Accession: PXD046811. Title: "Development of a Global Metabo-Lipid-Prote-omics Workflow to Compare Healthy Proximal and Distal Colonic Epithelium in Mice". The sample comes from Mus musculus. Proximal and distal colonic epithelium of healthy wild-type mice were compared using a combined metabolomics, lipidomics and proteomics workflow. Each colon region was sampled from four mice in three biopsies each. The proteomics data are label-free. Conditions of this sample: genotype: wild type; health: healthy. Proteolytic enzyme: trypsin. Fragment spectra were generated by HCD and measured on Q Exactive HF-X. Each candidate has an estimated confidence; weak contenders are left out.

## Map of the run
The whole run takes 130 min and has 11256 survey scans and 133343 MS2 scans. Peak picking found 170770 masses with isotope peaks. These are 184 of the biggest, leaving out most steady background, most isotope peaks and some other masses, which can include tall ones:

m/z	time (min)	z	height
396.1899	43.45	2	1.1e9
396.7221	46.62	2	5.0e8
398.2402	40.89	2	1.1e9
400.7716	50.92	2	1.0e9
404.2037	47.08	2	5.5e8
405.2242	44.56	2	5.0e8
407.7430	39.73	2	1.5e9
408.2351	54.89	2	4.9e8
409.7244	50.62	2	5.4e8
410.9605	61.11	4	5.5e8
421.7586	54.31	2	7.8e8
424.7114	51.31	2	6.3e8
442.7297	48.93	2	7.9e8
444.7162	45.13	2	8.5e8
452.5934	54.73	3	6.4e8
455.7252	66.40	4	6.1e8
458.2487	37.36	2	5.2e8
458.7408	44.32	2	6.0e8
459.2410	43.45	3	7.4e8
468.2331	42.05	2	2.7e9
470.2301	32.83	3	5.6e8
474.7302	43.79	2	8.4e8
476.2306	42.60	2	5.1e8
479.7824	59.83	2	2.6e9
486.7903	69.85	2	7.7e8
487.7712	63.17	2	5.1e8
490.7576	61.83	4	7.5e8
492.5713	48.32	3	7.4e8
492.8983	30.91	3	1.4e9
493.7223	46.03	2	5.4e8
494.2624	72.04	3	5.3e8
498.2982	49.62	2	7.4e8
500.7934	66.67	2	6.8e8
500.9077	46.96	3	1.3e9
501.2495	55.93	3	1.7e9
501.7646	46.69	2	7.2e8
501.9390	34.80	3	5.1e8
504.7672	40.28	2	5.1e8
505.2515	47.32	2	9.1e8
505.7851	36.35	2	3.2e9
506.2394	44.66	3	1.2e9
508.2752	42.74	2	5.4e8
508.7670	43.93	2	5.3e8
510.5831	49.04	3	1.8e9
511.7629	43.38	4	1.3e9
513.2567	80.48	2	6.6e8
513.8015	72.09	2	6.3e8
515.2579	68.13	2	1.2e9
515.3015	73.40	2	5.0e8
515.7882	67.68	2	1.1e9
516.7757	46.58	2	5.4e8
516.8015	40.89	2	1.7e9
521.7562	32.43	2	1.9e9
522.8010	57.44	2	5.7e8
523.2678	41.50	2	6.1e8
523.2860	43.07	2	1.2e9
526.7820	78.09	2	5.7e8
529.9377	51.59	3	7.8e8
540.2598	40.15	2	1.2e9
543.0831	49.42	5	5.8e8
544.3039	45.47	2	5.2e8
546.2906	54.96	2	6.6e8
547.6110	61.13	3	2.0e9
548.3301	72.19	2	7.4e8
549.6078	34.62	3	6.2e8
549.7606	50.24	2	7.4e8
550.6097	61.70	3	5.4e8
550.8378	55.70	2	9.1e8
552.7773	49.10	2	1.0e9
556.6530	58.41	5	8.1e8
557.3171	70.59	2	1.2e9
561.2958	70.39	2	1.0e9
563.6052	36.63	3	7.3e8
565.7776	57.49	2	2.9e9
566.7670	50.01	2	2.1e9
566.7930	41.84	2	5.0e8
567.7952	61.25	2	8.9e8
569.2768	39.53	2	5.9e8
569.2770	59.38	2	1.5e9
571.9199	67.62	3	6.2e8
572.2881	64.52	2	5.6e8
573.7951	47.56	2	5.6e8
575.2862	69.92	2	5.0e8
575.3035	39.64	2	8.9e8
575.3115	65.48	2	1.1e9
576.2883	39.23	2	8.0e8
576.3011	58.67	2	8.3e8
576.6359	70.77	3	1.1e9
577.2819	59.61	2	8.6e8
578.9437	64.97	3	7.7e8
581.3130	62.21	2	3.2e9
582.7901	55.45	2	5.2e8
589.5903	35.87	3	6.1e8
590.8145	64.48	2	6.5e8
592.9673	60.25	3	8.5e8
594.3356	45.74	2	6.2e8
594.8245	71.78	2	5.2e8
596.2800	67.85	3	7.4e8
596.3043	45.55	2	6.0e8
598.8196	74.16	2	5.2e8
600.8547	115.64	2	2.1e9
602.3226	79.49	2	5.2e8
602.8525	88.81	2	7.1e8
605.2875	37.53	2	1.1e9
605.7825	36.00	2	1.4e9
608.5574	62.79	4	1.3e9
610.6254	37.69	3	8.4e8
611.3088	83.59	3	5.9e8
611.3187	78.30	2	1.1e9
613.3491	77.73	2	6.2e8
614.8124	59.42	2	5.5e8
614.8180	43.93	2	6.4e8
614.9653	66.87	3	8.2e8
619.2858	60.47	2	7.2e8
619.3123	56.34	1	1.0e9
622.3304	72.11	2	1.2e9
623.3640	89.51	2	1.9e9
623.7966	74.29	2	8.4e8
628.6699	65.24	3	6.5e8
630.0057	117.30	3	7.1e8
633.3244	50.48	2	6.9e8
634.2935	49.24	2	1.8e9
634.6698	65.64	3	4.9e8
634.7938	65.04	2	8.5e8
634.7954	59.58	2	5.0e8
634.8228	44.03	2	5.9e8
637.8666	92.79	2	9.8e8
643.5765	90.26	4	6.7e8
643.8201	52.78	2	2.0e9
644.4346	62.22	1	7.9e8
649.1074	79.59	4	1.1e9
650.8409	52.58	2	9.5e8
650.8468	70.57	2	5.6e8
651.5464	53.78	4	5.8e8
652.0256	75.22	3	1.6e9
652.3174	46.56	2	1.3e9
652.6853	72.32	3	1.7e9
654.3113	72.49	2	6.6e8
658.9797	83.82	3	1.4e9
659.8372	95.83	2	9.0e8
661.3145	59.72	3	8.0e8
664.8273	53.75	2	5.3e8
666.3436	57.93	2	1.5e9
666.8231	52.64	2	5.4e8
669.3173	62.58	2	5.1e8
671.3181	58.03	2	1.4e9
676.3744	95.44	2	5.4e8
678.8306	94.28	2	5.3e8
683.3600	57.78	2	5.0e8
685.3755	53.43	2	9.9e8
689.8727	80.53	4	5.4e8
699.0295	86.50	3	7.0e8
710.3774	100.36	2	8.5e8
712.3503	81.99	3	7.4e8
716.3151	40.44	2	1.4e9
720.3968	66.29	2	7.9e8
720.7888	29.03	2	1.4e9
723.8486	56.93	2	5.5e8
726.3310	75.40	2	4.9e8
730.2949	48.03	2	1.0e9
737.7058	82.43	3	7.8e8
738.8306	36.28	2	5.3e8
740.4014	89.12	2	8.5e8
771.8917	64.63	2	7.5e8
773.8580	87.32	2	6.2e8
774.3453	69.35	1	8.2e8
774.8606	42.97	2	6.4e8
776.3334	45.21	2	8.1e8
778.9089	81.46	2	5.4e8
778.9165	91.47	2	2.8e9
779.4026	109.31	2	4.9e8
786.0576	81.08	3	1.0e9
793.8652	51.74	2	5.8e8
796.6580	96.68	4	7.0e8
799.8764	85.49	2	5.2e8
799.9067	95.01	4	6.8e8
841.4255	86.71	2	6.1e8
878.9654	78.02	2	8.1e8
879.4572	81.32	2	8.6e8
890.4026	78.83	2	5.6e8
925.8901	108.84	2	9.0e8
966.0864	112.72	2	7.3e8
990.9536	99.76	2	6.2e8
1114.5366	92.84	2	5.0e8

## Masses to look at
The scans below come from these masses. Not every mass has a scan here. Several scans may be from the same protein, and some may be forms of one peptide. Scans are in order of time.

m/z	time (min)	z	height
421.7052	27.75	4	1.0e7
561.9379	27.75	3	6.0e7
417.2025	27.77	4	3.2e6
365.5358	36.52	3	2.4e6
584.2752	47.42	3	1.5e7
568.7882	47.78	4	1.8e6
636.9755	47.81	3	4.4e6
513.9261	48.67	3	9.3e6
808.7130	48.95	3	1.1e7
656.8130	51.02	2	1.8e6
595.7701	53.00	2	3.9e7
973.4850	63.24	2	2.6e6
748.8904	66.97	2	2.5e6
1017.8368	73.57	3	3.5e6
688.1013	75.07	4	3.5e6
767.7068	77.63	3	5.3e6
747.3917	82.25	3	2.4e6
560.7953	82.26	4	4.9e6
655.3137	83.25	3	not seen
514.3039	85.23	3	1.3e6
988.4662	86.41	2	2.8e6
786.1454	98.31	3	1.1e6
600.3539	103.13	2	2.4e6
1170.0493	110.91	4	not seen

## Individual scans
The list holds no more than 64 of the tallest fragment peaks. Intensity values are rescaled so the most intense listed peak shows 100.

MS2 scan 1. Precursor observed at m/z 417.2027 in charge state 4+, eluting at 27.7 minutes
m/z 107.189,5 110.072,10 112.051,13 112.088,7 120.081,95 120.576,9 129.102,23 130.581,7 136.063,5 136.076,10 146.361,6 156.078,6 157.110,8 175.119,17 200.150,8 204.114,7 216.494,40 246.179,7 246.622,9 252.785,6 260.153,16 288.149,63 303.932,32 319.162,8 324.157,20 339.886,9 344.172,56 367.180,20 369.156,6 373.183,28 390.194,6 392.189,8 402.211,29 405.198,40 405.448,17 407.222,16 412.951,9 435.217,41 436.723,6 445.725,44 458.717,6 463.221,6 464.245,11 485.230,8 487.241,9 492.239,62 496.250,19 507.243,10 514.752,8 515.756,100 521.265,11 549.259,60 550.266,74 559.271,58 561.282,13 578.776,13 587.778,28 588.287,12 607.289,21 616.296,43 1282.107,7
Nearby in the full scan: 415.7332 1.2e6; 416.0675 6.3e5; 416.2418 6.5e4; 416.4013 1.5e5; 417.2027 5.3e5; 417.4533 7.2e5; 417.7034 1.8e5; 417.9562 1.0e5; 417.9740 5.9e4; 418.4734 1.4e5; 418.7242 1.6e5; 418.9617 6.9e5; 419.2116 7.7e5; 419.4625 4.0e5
Explained peaks: [(515.756, "y10^2"), (120.081, "immonium F"), (550.266, "y11-18^2"), (288.149, "b2"), (492.239, "b4"), (549.259, "b5"), (559.271, "y11^2"), (344.172, "y10^3"), (445.725, "y8^2"), (616.296, "y13^2"), (435.217, "b3"), (402.211, "y7^2"), (373.183, "y11^3"), (587.778, "y12^2"), (607.289, "y13-18^2"), (175.119, "y1"), (407.222, "a3"), (260.153, "a2"), (578.776, "y12-18^2"), (521.265, "a5"), (464.245, "a4"), (507.243, "y10-17^2"), (487.241, "y9^2"), (246.622, "b4^2"), (392.189, "y12^3"), (112.088, "immonium R-17"), (436.723, "y8-18^2"), (463.221, "y4"), (136.063, "b2-17^2")]
Top hit: RMFGGSGT[-18.0106]SSRPSSNR
How sure: more likely than not
Not ruled out: RMFGGS[-18.0106]GTSSRPSSNR - less likely
Localization is not certain.
From: Vimentin (Vim, P20152), if the peptide is right

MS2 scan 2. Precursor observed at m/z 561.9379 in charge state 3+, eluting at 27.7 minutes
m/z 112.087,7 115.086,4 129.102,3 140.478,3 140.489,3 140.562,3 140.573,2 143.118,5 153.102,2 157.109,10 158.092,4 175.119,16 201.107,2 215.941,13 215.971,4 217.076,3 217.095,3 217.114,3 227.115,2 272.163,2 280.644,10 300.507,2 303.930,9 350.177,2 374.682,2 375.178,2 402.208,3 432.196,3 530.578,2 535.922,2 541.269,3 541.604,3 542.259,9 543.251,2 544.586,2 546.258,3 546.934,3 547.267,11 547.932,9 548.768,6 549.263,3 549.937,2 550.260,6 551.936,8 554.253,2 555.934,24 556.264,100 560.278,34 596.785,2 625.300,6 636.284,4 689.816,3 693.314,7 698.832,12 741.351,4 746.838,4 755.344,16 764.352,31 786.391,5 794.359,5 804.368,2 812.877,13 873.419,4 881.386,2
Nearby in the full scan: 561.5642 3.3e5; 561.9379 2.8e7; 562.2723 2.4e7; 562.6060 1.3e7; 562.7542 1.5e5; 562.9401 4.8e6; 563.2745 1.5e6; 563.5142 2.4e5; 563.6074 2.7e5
Explained peaks: [(556.264, "parent-17^3"), (560.278, "y5"), (764.352, "y15^2"), (555.934, "parent-18^3"), (175.119, "y1"), (755.344, "b15^2"), (698.832, "y14^2"), (280.644, "y5^2"), (157.109, "y1-18"), (542.259, "y5-18"), (112.087, "immonium R-17"), (693.314, "b7"), (625.300, "y13^2"), (794.359, "b8"), (786.391, "y7-17"), (873.419, "y8-17"), (158.092, "y1-17"), (636.284, "b6"), (746.838, "b15-17^2"), (402.208, "y7^2"), (549.263, "b5"), (432.196, "b9-18^2"), (689.816, "b14-17^2"), (543.251, "y5-17"), (350.177, "y6-17^2"), (881.386, "b9"), (596.785, "y12^2"), (554.253, "b11-17^2")]
Top hit: RMFGGSGTSSRPSSNR
How sure: almost certain
From: Vimentin (Vim, P20152)

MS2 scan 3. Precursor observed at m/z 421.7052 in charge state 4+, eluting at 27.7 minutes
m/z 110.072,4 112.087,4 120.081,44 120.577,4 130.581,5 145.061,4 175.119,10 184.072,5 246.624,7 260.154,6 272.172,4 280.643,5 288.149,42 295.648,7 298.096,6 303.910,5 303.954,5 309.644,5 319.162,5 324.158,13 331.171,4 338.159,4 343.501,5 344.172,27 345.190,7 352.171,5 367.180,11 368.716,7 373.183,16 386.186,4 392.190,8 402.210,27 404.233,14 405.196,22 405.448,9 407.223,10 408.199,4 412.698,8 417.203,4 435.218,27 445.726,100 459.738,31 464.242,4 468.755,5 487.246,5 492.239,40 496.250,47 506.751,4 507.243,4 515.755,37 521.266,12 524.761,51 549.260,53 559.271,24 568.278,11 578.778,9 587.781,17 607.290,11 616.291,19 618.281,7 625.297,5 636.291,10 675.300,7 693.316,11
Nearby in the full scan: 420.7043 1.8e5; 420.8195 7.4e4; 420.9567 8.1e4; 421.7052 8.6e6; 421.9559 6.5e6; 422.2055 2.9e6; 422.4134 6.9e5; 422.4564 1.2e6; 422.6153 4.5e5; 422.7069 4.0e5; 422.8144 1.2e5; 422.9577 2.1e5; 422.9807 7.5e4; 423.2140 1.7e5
Same neutral mass as scan 2, in a different charge state and at about the same time. Recurring here: scan 2's b5, b6, b7, y1, y5^2, y7^2 and y13^2.
Explained peaks: [(445.726, "y8^2"), (549.260, "b5"), (524.761, "y10^2"), (496.250, "y9^2"), (120.081, "immonium F"), (288.149, "b2"), (492.239, "b4"), (515.755, "y10-18^2"), (402.210, "y7^2"), (435.218, "b3"), (559.271, "y11-18^2"), (616.291, "y13-18^2"), (587.781, "y12-18^2"), (521.266, "a5"), (568.278, "y11^2"), (693.316, "b7"), (636.291, "b6"), (407.223, "a3"), (175.119, "y1"), (246.624, "b4^2"), (675.300, "b7-18"), (618.281, "b6-18"), (260.154, "a2"), (487.246, "y9-18^2"), (309.644, "b6-18^2"), (625.297, "y13^2"), (280.643, "y5^2"), (464.242, "a4"), (331.171, "y9^3"), (112.087, "immonium R-17"), (417.203, "y13^3"), (145.061, "int GS"), (338.159, "b7-18^2")]
Top hit: RMFGGSGTSSRPSSNR
How sure: almost certain
From: Vimentin (Vim, P20152)

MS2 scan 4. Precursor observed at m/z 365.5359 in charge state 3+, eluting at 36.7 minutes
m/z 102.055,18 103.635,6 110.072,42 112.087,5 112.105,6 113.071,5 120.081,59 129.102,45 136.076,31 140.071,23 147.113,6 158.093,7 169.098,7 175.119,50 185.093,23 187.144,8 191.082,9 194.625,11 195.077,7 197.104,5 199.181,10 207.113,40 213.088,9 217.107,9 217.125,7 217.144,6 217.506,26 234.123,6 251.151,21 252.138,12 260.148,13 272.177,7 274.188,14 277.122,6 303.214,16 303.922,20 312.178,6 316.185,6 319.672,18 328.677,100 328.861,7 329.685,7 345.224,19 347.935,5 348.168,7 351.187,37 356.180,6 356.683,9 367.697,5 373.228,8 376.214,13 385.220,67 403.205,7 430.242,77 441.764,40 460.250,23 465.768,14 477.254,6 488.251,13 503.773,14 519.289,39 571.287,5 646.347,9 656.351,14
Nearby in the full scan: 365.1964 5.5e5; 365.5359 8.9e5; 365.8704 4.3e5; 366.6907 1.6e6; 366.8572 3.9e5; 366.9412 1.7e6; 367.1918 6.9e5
Explained peaks: [(328.677, "y5^2"), (385.220, "y6^2"), (175.119, "y1"), (110.072, "immonium H"), (441.764, "y7^2"), (519.289, "y4"), (185.093, "a2"), (319.672, "y5-18^2"), (102.055, "immonium E"), (303.214, "y2"), (656.351, "y5"), (376.214, "y6-18^2"), (260.148, "y4^2"), (213.088, "b2"), (158.093, "y1-17"), (195.077, "b2-18"), (112.087, "immonium R-17")]
Top hit: [-17.0265]-QTLLHSEKR
How sure: almost certain
From: Protein phosphatase 1 regulatory subunit 12A (Ppp1r12a, Q9DBR7)

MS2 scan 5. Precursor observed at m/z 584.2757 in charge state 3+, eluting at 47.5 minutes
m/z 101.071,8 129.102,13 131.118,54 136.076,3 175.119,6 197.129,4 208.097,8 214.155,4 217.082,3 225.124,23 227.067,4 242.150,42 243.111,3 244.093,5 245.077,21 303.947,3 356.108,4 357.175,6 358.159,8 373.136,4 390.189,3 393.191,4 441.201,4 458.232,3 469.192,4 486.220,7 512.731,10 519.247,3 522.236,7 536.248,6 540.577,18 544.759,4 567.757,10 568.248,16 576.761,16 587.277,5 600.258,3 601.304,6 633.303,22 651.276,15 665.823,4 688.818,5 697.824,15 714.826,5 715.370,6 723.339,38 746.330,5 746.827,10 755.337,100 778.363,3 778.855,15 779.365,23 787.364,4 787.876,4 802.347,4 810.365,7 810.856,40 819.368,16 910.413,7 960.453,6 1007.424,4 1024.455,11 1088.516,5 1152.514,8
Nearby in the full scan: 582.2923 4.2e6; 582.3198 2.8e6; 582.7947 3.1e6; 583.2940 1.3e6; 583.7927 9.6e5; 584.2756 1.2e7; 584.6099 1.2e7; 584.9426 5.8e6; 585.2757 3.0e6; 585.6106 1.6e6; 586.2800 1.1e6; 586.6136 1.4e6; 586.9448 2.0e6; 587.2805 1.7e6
Explained peaks: [(755.337, "y12^2"), (242.150, "b2"), (810.856, "y13-17^2"), (723.339, "y12-64^2"), (779.365, "y6"), (225.124, "b2-17"), (633.303, "y10^2"), (245.077, "int DE"), (819.368, "y13^2"), (568.248, "y9-17^2"), (576.761, "y9^2"), (697.824, "y11^2"), (651.276, "y5"), (1024.455, "y8"), (512.731, "y8^2"), (746.827, "y12-17^2"), (567.757, "y9-18^2"), (358.159, "int DEI"), (101.071, "immonium Q"), (1152.514, "y9"), (522.236, "y4"), (810.365, "y13-18^2"), (486.220, "b4"), (910.413, "y7"), (601.304, "y10-64^2"), (175.119, "y1"), (357.175, "b3"), (960.453, "y8-64"), (715.370, "y6-64"), (587.277, "y5-64"), (688.818, "y11-18^2"), (244.093, "int QD"), (746.330, "y12-18^2"), (1088.516, "y9-64"), (393.191, "y3"), (665.823, "y11-64^2"), (469.192, "b4-17"), (214.155, "a2"), (373.136, "int QDE"), (227.067, "int DE-18"), (1007.424, "y8-17"), (544.759, "y9-64^2"), (787.364, "y13-64^2"), (390.189, "y6^2"), (458.232, "y4-64"), (217.082, "int DE-28")]
Top hit: LQDEIQNMKEEM[+15.9949]AR
How sure: almost certain
From: Vimentin (Vim, P20152)

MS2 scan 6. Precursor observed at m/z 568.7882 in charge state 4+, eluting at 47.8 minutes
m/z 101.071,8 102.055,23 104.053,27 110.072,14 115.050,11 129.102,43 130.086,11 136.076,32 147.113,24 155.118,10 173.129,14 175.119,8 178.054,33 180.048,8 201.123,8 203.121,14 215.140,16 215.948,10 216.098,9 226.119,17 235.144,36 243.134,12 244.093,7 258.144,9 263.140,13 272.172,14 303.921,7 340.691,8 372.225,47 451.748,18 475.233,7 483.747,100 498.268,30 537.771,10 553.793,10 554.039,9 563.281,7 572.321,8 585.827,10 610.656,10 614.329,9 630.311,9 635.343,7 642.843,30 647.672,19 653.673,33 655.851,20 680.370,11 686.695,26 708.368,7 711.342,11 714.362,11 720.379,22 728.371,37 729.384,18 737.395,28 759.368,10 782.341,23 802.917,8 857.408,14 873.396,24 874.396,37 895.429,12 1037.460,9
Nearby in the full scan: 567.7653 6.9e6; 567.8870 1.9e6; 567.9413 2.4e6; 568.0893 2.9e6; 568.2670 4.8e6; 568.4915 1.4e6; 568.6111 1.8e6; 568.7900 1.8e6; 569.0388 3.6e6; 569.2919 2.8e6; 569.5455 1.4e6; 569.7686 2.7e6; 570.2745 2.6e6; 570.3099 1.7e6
Explained peaks: [(372.225, "b3"), (129.102, "y1-18"), (728.371, "y6"), (642.843, "b12^2"), (104.053, "immonium M"), (147.113, "y1"), (102.055, "immonium E"), (226.119, "b2-18"), (857.408, "y7"), (130.086, "y1-17"), (711.342, "y6-17"), (585.827, "b11^2"), (258.144, "y2-17"), (614.329, "y5"), (101.071, "immonium Q"), (708.368, "b13^2")]
Top hit: DKKSPLIESTANMENNQPQK
How sure: highly likely
From: Protein phosphatase 1 regulatory subunit 12A (Ppp1r12a, Q9DBR7)

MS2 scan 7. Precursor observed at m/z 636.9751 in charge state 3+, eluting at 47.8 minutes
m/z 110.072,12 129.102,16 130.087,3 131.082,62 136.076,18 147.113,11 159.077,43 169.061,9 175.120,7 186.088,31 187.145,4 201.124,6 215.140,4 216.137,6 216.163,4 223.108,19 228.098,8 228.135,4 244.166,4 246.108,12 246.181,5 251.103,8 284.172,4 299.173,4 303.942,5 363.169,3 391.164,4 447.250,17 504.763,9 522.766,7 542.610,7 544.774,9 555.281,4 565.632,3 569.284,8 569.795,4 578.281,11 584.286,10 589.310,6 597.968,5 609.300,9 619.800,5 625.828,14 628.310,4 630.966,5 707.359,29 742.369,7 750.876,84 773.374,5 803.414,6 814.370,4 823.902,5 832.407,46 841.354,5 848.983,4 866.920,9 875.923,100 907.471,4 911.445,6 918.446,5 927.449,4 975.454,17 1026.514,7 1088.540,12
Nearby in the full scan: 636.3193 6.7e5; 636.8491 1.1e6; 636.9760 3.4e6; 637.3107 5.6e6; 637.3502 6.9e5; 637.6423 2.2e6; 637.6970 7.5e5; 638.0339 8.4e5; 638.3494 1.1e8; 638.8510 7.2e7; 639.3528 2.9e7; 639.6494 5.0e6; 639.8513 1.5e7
Explained peaks: [(875.923, "y14^2"), (750.876, "y12^2"), (131.082, "a2"), (832.407, "y13^2"), (159.077, "b2"), (707.359, "y11^2"), (223.108, "int SY-28"), (136.076, "immonium Y"), (447.250, "y7^2"), (625.828, "y10^2"), (246.108, "b3"), (584.286, "y14^3"), (609.300, "y5"), (504.763, "y8^2"), (866.920, "y14-18^2"), (228.098, "b3-18"), (251.103, "int SY"), (569.284, "y9^2"), (175.120, "y1"), (742.369, "y12-17^2"), (911.445, "y15^2"), (823.902, "y13-17^2"), (630.966, "parent-18^3"), (391.164, "b4-18")]
Top hit: SASYSYLEDRKPYSSR
How sure: almost certain
From: Protein phosphatase 1 regulatory subunit 12A (Ppp1r12a, Q9DBR7)

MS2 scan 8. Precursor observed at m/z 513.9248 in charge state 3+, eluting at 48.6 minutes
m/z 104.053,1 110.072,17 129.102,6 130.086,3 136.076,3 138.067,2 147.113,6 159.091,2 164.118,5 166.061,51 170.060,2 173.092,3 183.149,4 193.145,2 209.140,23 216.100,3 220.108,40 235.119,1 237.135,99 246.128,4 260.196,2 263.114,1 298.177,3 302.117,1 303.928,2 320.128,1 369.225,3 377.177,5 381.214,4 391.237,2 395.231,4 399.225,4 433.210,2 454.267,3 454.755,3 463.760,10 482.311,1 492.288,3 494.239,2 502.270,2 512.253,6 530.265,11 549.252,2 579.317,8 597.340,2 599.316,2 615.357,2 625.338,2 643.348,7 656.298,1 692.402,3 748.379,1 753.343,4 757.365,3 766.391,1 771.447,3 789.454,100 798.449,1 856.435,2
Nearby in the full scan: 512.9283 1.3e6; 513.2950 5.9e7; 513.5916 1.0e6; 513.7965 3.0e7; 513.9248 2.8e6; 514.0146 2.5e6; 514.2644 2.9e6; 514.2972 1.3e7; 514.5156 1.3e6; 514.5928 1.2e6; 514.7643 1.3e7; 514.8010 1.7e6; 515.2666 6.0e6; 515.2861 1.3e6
Explained peaks: none
Top hit: unassigned
Several fragments fit a peptide of similar m/z: VHPISTMIK/2 at m/z 513.29, with y1 147.113, b2 237.135, y2 260.196, y3 391.237, y4 492.288, y5 579.317, y6 692.402, b7 766.391, y7 789.454

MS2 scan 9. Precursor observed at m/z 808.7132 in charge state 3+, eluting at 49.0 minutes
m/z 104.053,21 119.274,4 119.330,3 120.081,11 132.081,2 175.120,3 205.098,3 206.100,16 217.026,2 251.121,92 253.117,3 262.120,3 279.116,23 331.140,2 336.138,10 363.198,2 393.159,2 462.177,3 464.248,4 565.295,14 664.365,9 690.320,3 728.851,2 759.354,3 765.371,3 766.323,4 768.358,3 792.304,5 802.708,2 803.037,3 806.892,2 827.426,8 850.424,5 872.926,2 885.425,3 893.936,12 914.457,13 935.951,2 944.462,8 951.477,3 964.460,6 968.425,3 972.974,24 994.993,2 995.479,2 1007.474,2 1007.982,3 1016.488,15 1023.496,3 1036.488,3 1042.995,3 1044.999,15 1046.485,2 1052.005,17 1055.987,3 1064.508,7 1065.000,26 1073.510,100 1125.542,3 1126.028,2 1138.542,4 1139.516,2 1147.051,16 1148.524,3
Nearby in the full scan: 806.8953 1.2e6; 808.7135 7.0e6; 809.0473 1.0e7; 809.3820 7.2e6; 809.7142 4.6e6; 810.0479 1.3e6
Explained peaks: [(1073.510, "y21^2"), (251.121, "a2"), (1065.000, "y21-17^2"), (972.974, "y18^2"), (279.116, "b2"), (104.053, "immonium M"), (1147.051, "y22^2"), (1044.999, "y20^2"), (1016.488, "y19^2"), (565.295, "y5"), (914.457, "y8"), (893.936, "y16^2"), (120.081, "immonium F"), (336.138, "b3"), (664.365, "y6"), (944.462, "y17^2"), (827.426, "y7"), (1064.508, "y21-18^2"), (964.460, "y18-17^2"), (850.424, "y15^2"), (464.248, "y4"), (262.120, "int FGG"), (205.098, "int FG"), (1007.982, "y19-17^2"), (1036.488, "y20-17^2"), (175.120, "y1"), (803.037, "parent-17^3"), (885.425, "y16-17^2"), (968.425, "b10"), (462.177, "b5-18"), (393.159, "b4"), (935.951, "y17-17^2"), (1007.474, "y19-18^2"), (728.851, "y13^2"), (363.198, "y3"), (802.708, "parent-18^3")]
Top hit: MFGGSGTSSRPSSNR[+0.9840]SYVTTSTR
How sure: highly likely
From: Vimentin (Vim, P20152)

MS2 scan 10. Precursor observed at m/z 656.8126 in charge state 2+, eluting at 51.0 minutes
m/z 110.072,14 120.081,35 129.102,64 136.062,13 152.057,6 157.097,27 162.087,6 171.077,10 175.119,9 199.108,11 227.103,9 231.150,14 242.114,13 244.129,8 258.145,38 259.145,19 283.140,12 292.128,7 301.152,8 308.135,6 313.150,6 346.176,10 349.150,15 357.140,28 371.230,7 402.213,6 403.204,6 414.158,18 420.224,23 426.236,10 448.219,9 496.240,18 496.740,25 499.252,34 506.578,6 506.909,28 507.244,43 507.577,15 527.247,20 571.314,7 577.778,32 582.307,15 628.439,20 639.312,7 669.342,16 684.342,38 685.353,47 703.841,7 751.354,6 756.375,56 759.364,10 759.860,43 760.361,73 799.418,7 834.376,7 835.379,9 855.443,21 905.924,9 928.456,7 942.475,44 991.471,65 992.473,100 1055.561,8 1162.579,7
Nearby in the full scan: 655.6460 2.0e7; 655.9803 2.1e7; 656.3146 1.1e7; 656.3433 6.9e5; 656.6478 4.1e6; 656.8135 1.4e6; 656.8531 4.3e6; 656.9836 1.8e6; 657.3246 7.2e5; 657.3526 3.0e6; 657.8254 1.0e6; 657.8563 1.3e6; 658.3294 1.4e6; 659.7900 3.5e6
Explained peaks: [(129.102, "y1-18"), (685.353, "y6"), (577.778, "y10^2"), (928.456, "y8"), (799.418, "y7")]
Top hit: GTPEENPPSWAK
How sure: about even
From: Jupiter microtubule associated homolog 1 (Jpt1, P97825), if the peptide is right

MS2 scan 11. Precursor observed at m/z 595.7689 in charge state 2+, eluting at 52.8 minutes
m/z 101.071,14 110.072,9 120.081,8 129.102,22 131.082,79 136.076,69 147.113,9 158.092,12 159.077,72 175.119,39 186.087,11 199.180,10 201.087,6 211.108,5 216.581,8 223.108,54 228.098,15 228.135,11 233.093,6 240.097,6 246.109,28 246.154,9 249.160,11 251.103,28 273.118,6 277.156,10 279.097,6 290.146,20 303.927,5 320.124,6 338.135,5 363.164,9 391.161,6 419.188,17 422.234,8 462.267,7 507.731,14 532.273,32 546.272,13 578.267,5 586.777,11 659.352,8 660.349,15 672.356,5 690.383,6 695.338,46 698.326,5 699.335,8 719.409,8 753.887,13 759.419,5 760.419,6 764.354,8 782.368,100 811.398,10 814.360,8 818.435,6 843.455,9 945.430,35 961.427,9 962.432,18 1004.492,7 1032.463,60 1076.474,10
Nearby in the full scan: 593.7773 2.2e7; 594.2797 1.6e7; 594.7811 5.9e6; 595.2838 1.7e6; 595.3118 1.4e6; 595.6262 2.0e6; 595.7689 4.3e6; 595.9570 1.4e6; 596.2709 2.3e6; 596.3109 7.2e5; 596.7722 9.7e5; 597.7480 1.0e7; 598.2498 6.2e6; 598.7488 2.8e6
Relative to scan 7, the neutral mass is about 718.38 Da lighter. The peaks in common include scan 7's b2, b3 and y1.
Explained peaks: [(782.368, "y6"), (131.082, "a2"), (159.077, "b2"), (136.076, "immonium Y"), (1032.463, "y8"), (223.108, "int SY-28"), (695.338, "y5"), (175.119, "y1"), (945.430, "y7"), (532.273, "y4"), (246.109, "b3"), (251.103, "int SY"), (290.146, "y2"), (419.188, "y3"), (228.098, "b3-18"), (507.731, "y8-18^2"), (158.092, "y1-17"), (249.160, "int YL-28"), (277.156, "int YL"), (764.354, "y6-18"), (391.161, "b4-18"), (233.093, "int SY-18"), (273.118, "y2-17"), (320.124, "int SYS-18"), (338.135, "int SYS")]
Top hit: SASYSYLEDR
How sure: almost certain
From: Protein phosphatase 1 regulatory subunit 12A (Ppp1r12a, Q9DBR7)

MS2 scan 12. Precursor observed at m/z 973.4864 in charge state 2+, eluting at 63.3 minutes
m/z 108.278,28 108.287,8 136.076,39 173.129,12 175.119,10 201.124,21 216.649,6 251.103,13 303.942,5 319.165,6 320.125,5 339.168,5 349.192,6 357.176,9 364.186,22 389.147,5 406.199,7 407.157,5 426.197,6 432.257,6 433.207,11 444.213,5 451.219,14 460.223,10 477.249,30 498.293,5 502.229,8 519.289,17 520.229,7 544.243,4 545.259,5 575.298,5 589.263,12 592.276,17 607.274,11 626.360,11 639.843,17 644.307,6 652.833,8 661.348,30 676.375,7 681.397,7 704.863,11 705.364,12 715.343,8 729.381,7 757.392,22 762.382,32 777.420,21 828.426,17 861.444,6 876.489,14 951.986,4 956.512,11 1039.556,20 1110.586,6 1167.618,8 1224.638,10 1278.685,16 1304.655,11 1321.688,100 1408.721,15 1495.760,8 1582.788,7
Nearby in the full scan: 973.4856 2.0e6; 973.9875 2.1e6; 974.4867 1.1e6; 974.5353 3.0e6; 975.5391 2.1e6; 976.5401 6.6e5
Explained peaks: [(1321.688, "y13"), (136.076, "immonium Y"), (661.348, "y13^2"), (364.186, "b3"), (777.420, "y7"), (201.124, "b2"), (1039.556, "y9"), (519.289, "y5"), (1408.721, "y14"), (451.219, "b4"), (876.489, "y8"), (251.103, "int YS"), (173.129, "a2"), (705.364, "y14^2+i"), (607.274, "b6-18"), (1304.655, "y13-17"), (704.863, "y14^2"), (433.207, "b4-18"), (1224.638, "y12"), (175.119, "y1"), (1495.760, "y15"), (1167.618, "y11"), (652.833, "y13-17^2"), (1582.788, "y16"), (676.375, "y6"), (432.257, "y4"), (1110.586, "y10")]
Top hit: SLYSSSPGGAYVTR[+0.9840]SSAVR
How sure: highly likely
From: Vimentin (Vim, P20152)

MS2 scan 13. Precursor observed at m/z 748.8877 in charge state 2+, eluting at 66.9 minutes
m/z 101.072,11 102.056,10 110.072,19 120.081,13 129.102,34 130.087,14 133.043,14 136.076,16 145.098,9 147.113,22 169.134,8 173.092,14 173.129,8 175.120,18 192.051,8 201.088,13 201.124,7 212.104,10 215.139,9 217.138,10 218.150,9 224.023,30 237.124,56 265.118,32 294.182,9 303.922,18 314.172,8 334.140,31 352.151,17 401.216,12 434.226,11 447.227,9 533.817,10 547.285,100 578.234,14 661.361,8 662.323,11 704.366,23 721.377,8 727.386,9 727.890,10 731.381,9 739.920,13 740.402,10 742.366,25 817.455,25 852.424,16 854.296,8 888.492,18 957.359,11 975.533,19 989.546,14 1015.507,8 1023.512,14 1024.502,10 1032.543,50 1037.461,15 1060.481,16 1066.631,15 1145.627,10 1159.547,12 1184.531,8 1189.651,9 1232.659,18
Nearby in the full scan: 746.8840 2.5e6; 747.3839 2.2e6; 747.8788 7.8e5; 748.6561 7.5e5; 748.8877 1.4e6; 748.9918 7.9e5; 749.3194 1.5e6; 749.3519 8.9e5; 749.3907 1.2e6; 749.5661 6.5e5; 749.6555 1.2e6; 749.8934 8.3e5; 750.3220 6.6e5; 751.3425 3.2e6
Explained peaks: [(547.285, "y5"), (237.124, "a2"), (1032.543, "y10"), (265.118, "b2"), (334.140, "b3-18"), (817.455, "y7"), (704.366, "y6"), (975.533, "y9"), (1232.659, "y12"), (175.120, "y1"), (888.492, "y8"), (352.151, "b3"), (136.076, "immonium Y"), (662.323, "b7-18"), (1145.627, "y11"), (447.227, "b4-18"), (173.129, "int SL-28"), (1015.507, "y10-17"), (201.124, "int SL")]
Top hit: TYSLGSALR[+0.9840]PSTSR
How sure: highly likely
From: Vimentin (Vim, P20152)

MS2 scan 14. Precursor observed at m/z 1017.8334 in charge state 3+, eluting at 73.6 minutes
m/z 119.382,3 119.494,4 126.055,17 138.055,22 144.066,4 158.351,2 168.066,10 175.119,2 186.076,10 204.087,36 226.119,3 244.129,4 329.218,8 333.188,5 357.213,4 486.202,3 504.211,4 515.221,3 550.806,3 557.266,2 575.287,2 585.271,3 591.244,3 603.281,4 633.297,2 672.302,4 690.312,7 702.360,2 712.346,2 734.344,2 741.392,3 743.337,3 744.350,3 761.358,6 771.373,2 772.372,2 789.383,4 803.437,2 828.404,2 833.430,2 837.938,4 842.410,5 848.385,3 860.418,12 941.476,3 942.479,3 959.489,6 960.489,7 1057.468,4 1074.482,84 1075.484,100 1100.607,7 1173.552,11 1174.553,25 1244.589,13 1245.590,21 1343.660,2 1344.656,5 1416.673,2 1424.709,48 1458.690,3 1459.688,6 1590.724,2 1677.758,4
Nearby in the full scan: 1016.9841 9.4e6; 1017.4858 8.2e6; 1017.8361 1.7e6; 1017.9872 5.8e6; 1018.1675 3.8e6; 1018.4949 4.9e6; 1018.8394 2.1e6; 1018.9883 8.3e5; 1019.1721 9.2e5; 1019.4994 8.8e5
Explained peaks: none
Top hit: none found

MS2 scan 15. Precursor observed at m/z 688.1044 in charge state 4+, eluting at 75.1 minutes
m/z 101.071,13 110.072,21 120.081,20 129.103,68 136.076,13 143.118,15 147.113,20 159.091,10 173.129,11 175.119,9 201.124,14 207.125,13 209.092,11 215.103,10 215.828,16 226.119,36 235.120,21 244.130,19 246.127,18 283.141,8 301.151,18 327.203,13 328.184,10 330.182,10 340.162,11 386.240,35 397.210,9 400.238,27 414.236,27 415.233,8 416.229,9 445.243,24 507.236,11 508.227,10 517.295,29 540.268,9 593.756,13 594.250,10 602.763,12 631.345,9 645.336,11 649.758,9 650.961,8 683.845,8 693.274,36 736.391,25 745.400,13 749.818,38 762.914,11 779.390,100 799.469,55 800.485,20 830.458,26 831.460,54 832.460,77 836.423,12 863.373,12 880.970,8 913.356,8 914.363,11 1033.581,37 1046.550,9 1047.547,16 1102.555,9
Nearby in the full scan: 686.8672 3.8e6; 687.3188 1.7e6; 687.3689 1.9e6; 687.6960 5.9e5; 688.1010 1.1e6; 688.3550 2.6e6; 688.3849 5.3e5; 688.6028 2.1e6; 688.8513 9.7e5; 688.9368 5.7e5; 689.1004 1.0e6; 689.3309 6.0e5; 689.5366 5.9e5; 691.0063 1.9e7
Explained peaks: [(779.390, "y21^3"), (129.103, "y1-18"), (799.469, "y8"), (1033.581, "y10"), (226.119, "b2-18"), (386.240, "y4-18"), (517.295, "y10^2"), (400.238, "y8^2"), (414.236, "b4"), (110.072, "immonium H"), (147.113, "y1"), (244.130, "b2"), (301.151, "b3"), (136.076, "immonium Y"), (101.071, "immonium Q"), (762.914, "y14^2"), (397.210, "b4-17"), (283.141, "b3-18"), (880.970, "y16^2"), (683.845, "parent-17^4")]
Top hit: DKGIPMESMHVYQTVPHPGIQGSLK
How sure: highly likely
From: Uroporphyrinogen-III synthase (Uros, P51163)

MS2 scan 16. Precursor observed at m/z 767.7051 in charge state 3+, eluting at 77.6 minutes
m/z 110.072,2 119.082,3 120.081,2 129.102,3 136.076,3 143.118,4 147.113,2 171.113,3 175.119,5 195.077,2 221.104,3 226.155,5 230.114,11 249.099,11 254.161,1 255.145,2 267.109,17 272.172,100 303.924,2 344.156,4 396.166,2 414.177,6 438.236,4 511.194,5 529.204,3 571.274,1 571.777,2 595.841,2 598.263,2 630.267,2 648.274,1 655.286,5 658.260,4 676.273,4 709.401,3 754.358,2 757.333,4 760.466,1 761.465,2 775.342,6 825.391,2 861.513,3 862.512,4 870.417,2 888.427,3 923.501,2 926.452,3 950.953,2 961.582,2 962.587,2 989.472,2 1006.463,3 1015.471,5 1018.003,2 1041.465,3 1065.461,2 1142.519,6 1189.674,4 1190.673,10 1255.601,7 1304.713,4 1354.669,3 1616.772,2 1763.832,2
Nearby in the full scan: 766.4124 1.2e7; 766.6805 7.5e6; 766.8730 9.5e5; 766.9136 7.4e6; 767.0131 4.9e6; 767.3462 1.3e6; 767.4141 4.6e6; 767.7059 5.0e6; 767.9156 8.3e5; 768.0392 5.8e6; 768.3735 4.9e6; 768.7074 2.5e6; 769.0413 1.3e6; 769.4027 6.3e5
Explained peaks: [(272.172, "y2"), (267.109, "b2"), (249.099, "b2-18"), (414.177, "b3"), (775.342, "b6"), (1015.471, "b18^2"), (175.119, "y1"), (511.194, "b4-18"), (226.155, "int PK"), (658.260, "b5-18"), (143.118, "int AV-28"), (438.236, "int PKPD"), (757.333, "b6-18"), (676.273, "b5"), (926.452, "y8"), (1006.463, "b18-18^2"), (529.204, "b4"), (888.427, "b7"), (709.401, "y6"), (171.113, "int AV"), (1018.003, "y18^2"), (396.166, "b3-18"), (110.072, "immonium H"), (255.145, "y2-17"), (120.081, "immonium F"), (989.472, "b8"), (870.417, "b7-18"), (648.274, "a5"), (254.161, "y2-18")]
Top hit: EHFDFVLTSEAVGC[+57.0215]PKPDPR
How sure: almost certain
From: Haloacid dehalogenase-like hydrolase domain-containing protein 3 (Hdhd3, Q9CYW4)

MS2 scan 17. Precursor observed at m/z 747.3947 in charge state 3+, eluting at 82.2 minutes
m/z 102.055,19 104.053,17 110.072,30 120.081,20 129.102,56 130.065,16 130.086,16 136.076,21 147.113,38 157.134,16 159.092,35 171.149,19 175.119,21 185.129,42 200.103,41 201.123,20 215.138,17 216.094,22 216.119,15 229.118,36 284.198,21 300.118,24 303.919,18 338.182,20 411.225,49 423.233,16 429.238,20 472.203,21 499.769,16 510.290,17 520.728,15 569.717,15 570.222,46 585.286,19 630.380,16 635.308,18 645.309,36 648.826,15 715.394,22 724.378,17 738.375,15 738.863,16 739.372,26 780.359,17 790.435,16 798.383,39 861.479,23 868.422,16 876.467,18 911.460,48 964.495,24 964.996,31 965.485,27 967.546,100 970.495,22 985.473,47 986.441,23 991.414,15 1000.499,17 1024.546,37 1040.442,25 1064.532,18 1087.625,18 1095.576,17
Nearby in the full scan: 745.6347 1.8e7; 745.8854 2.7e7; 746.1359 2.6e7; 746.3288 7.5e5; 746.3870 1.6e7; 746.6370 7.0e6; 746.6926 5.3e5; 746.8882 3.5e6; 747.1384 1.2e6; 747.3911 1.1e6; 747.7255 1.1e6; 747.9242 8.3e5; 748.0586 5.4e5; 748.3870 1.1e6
Explained peaks: [(129.102, "y1-18"), (200.103, "b2"), (147.113, "y1"), (964.996, "y16^2+i"), (110.072, "immonium H"), (1040.442, "b9"), (964.495, "y16^2"), (102.055, "immonium E"), (1087.625, "y9"), (104.053, "immonium M"), (780.359, "b7"), (630.380, "y5"), (130.086, "y1-17"), (520.728, "b9^2")]
Top hit: AQLHDTNMELTDLKLQLEK
How sure: highly likely
From: Protein phosphatase 1 regulatory subunit 12A (Ppp1r12a, Q9DBR7)

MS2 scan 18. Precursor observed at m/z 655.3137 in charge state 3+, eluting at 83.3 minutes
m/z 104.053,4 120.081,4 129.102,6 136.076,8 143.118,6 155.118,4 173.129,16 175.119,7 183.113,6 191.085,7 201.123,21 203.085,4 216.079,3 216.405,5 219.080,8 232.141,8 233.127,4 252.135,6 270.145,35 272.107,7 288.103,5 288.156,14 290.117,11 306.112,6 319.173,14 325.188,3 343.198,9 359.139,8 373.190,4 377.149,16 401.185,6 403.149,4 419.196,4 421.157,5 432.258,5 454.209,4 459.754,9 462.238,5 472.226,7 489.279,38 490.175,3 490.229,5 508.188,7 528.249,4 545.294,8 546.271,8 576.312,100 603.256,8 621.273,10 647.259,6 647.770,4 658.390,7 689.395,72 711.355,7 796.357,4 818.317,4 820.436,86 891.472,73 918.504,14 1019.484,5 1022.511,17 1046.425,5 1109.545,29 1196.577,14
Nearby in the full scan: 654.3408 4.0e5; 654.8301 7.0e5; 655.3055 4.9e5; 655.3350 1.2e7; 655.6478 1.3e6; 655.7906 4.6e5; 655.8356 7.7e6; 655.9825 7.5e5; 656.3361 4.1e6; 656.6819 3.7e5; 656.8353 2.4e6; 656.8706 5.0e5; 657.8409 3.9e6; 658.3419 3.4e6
Explained peaks: [(918.504, "y7"), (459.754, "y7^2"), (136.076, "immonium Y"), (658.390, "y5"), (175.119, "y1"), (1046.425, "b10"), (818.317, "b8")]
Top hit: DAKEDDSGLDPYIQELR
How sure: highly likely
From: Uroporphyrinogen-III synthase (Uros, P51163)
Probably mixed in: LSSMAMISGLSGR/2 at m/z 655.34, with b2 201.123, y2 232.141, b3 288.156, y3 319.173, b4 419.196, y4 432.258, y5 489.279, b5 490.229, y6 576.312, b6 621.273, y7 689.395, y8 820.436, y9 891.472, y10 1022.511, y11 1109.545, y12 1196.577

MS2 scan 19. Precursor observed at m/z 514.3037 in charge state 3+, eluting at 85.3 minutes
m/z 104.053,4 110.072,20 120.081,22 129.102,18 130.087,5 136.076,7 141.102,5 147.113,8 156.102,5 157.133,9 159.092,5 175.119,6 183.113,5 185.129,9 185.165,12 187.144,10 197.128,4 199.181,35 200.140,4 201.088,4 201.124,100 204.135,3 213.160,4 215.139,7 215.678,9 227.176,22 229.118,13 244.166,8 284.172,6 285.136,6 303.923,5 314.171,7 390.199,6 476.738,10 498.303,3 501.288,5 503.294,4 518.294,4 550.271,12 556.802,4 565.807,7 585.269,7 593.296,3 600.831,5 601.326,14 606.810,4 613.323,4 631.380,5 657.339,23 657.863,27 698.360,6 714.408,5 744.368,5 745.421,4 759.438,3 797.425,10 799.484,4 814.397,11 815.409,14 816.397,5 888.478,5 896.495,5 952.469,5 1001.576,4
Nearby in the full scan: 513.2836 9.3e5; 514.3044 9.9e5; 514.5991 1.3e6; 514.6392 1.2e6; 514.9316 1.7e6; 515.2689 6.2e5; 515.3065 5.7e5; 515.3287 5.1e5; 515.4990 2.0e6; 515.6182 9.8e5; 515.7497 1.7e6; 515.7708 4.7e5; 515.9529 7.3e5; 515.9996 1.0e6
Explained peaks: [(199.181, "a2"), (657.863, "y12^2"), (227.176, "b2"), (129.102, "y1-18"), (601.326, "y11^2"), (147.113, "y1"), (314.171, "int LAE"), (565.807, "y10^2"), (390.199, "y4"), (888.478, "y8"), (714.408, "y13^2"), (501.288, "y9^2"), (130.087, "y1-17"), (631.380, "y6"), (556.802, "y10-18^2"), (518.294, "y5"), (759.438, "y7"), (204.135, "y2")]
Top hit: ILLAELEQLKGQ[+0.9840]GK
How sure: highly likely
From: Vimentin (Vim, P20152)

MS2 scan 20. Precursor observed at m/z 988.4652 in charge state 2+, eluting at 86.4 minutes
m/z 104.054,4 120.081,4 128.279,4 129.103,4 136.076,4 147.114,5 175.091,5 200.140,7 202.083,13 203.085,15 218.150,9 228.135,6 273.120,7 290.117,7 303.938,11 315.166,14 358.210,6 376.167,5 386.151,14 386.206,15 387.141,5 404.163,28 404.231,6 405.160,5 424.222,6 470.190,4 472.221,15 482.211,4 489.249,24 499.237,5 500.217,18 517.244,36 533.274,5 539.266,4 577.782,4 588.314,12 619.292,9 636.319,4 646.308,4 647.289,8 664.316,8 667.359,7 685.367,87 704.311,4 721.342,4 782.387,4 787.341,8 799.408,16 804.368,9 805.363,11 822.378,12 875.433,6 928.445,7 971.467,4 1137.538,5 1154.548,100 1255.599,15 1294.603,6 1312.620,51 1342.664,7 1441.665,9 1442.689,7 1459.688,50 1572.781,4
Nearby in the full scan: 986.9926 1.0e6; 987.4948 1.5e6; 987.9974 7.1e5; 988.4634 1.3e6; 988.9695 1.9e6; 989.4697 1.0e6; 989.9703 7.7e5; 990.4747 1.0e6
Explained peaks: [(1154.548, "y10"), (685.367, "y6"), (1312.620, "y12"), (1459.688, "y13"), (517.244, "b5"), (404.163, "b4"), (489.249, "a5"), (500.217, "b5-17"), (799.408, "y7"), (386.206, "int ASNI"), (203.085, "b2"), (1255.599, "y11"), (386.151, "b4-18"), (315.166, "int SNI"), (202.083, "int SN"), (822.378, "b8"), (588.314, "y5"), (805.363, "b8-17"), (619.292, "y11-18^2"), (1441.665, "y13-18"), (218.150, "y2"), (804.368, "b8-18"), (664.316, "b6"), (647.289, "b6-17"), (273.120, "int ASN"), (667.359, "y6-18"), (928.445, "y8"), (290.117, "b3"), (200.140, "y2-18"), (1294.603, "y12-18"), (404.231, "y3"), (228.135, "int NI"), (175.091, "a2"), (147.114, "y1"), (499.237, "b5-18"), (1137.538, "y10-17"), (376.167, "a4"), (577.782, "y10^2"), (104.054, "immonium M"), (129.103, "y1-18"), (782.387, "y7-17"), (120.081, "immonium F"), (636.319, "a6"), (1572.781, "y14"), (470.190, "int PEEN"), (721.342, "b7"), (646.308, "b6-18"), (704.311, "b7-17"), (539.266, "int PPSWA")]
Top hit: MASNIFGTPEENPPSWAK
How sure: almost certain
From: Jupiter microtubule associated homolog 1 (Jpt1, P97825)

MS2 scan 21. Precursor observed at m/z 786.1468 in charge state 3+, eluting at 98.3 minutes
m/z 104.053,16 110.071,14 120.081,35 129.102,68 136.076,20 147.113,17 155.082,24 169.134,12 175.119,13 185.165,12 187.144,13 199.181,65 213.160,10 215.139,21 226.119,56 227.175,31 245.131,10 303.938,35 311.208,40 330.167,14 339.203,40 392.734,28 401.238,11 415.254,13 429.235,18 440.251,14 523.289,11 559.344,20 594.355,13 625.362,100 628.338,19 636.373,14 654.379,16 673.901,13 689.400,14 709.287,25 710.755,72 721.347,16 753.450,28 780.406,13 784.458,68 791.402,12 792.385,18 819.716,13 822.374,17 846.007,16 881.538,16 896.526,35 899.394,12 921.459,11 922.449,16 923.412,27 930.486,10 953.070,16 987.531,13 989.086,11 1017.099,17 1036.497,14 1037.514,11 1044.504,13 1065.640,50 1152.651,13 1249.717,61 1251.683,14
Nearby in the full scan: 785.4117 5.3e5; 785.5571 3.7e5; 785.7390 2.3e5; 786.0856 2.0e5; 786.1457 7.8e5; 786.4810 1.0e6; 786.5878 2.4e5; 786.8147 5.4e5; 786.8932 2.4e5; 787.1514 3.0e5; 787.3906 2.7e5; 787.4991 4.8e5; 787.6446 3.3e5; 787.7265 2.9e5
Explained peaks: [(625.362, "y12^2"), (710.755, "y21^3"), (784.458, "y7"), (129.102, "y1-18"), (199.181, "a2"), (1249.717, "y12"), (226.119, "int PGA"), (1065.640, "y21^2"), (339.203, "int IPQ"), (896.526, "y17^2"), (227.175, "b2"), (392.734, "y7^2"), (559.344, "y5"), (147.113, "y1"), (1017.099, "y20^2"), (846.007, "y16^2"), (953.070, "y18^2"), (440.251, "int QPTI"), (689.400, "y13^2"), (1152.651, "y11"), (415.254, "int TTIV")]
Top hit: LLPGAITTIVKPPSAIPQPTITK
How sure: almost certain
From: Hepatocyte nuclear factor 4-alpha (Hnf4a, P49698)

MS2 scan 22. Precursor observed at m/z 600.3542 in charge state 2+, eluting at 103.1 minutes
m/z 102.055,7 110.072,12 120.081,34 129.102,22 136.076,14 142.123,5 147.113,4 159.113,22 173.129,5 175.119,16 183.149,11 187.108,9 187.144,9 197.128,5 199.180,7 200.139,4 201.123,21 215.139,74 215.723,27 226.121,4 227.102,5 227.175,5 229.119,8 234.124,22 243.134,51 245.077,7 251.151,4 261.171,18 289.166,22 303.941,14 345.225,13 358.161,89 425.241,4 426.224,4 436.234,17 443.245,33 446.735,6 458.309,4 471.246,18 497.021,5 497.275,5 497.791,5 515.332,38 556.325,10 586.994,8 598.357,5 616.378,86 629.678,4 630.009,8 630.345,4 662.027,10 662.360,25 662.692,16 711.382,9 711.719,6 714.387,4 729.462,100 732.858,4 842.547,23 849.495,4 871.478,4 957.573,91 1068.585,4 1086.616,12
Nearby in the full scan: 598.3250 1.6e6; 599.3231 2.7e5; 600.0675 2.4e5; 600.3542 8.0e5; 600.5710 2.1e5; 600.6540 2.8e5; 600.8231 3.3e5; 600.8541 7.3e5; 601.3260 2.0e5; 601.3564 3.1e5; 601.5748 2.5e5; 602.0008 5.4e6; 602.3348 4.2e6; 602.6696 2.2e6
Explained peaks: [(729.462, "y7"), (957.573, "y9"), (358.161, "b3"), (616.378, "y6"), (215.139, "a2"), (243.134, "b2"), (515.332, "y5"), (842.547, "y8"), (201.123, "int DI-28"), (471.246, "b4"), (175.119, "y1"), (345.225, "y3"), (1086.616, "y10"), (229.119, "int DI"), (102.055, "immonium E"), (245.077, "int ED"), (199.180, "int IL-28"), (227.175, "int IL"), (458.309, "y4")]
Top hit: LEDILTGLGLR
How sure: almost certain
From: Haloacid dehalogenase-like hydrolase domain-containing protein 3 (Hdhd3, Q9CYW4)

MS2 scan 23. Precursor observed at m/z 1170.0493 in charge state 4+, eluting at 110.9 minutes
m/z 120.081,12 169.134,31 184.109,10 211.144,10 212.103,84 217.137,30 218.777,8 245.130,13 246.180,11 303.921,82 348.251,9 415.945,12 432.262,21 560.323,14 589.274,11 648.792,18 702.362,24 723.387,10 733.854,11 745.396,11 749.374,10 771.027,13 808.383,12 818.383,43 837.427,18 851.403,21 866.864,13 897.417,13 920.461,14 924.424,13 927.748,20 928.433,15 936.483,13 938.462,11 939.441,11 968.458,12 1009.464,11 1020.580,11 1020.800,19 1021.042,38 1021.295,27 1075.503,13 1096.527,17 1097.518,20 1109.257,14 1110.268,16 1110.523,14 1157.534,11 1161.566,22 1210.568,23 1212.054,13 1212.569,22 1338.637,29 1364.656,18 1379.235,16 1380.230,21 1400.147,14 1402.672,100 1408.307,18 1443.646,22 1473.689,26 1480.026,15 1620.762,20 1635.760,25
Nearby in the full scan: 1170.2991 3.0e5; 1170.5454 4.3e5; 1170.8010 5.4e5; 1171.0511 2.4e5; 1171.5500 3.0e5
Explained peaks: [(818.383, "y13^2"), (217.137, "a2"), (1338.637, "y10"), (1635.760, "y13"), (1210.568, "y9"), (1212.569, "b22-17^2"), (432.262, "y3"), (837.427, "y6"), (1096.527, "y8"), (1110.523, "y18-17^2"), (560.323, "y4"), (1400.147, "y23^2"), (245.130, "b2"), (1212.054, "b22-18^2"), (936.483, "y7"), (120.081, "immonium F"), (246.180, "y2"), (723.387, "y5")]
Top hit: LMPNPLSC[+57.0215]GADFFGFSHPTIHNLIQSC[+57.0215]PEAQNC[+57.0215]VNYQWVK
How sure: highly likely
From: Transforming growth factor beta regulator 1 (Tbrg1, Q3UB74)

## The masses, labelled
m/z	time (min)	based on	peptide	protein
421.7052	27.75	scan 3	RMFGGSGTSSRPSSNR	Vim
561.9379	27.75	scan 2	RMFGGSGTSSRPSSNR	Vim
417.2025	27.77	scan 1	RMFGGSGT[-18.0106]SSRPSSNR (uncertain)	Vim, if the peptide is right
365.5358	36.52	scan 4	[-17.0265]-QTLLHSEKR	Ppp1r12a
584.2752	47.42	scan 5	LQDEIQNMKEEM[+15.9949]AR	Vim
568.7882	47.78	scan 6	DKKSPLIESTANMENNQPQK	Ppp1r12a
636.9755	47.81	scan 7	SASYSYLEDRKPYSSR	Ppp1r12a
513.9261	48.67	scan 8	unassigned	-
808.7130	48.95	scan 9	MFGGSGTSSRPSSNR[+0.9840]SYVTTSTR	Vim
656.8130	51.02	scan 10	GTPEENPPSWAK (uncertain)	Jpt1, if the peptide is right
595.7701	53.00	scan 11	SASYSYLEDR	Ppp1r12a
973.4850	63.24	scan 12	SLYSSSPGGAYVTR[+0.9840]SSAVR	Vim
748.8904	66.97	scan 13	TYSLGSALR[+0.9840]PSTSR	Vim
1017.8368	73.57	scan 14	unassigned	-
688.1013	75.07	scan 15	DKGIPMESMHVYQTVPHPGIQGSLK	Uros
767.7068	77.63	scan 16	EHFDFVLTSEAVGC[+57.0215]PKPDPR	Hdhd3
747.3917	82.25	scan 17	AQLHDTNMELTDLKLQLEK	Ppp1r12a
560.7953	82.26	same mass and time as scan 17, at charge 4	AQLHDTNMELTDLKLQLEK	Ppp1r12a
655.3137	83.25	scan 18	DAKEDDSGLDPYIQELR	Uros
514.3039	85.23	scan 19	ILLAELEQLKGQ[+0.9840]GK	Vim
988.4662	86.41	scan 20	MASNIFGTPEENPPSWAK	Jpt1
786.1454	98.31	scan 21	LLPGAITTIVKPPSAIPQPTITK	Hnf4a
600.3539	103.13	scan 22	LEDILTGLGLR	Hdhd3
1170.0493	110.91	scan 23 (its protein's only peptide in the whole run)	LMPNPLSC[+57.0215]GADFFGFSHPTIHNLIQSC[+57.0215]PEAQNC[+57.0215]VNYQWVK	Tbrg1 (rests on one peptide)

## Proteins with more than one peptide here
- Scans 2, 3, 5, 9, 12, 13 and 19: 6 peptides of Vimentin (Vim, P20152). These scans cover residues 13-69, 130-143 and 365-378 of its 466 residues. Scan 1 may belong here too.
- Scans 4, 6, 7, 11 and 17: 5 peptides of Protein phosphatase 1 regulatory subunit 12A (Ppp1r12a, Q9DBR7). These scans cover residues 287-315, 907-922 and 947-965 of its 1029 residues.
- Scans 15 and 18: 2 peptides of Uroporphyrinogen-III synthase (Uros, P51163). These scans cover residues 8-24 and 157-181 of its 265 residues.
- Scans 16 and 22: 2 peptides of Haloacid dehalogenase-like hydrolase domain-containing protein 3 (Hdhd3, Q9CYW4). These scans cover residues 141-171 of its 251 residues.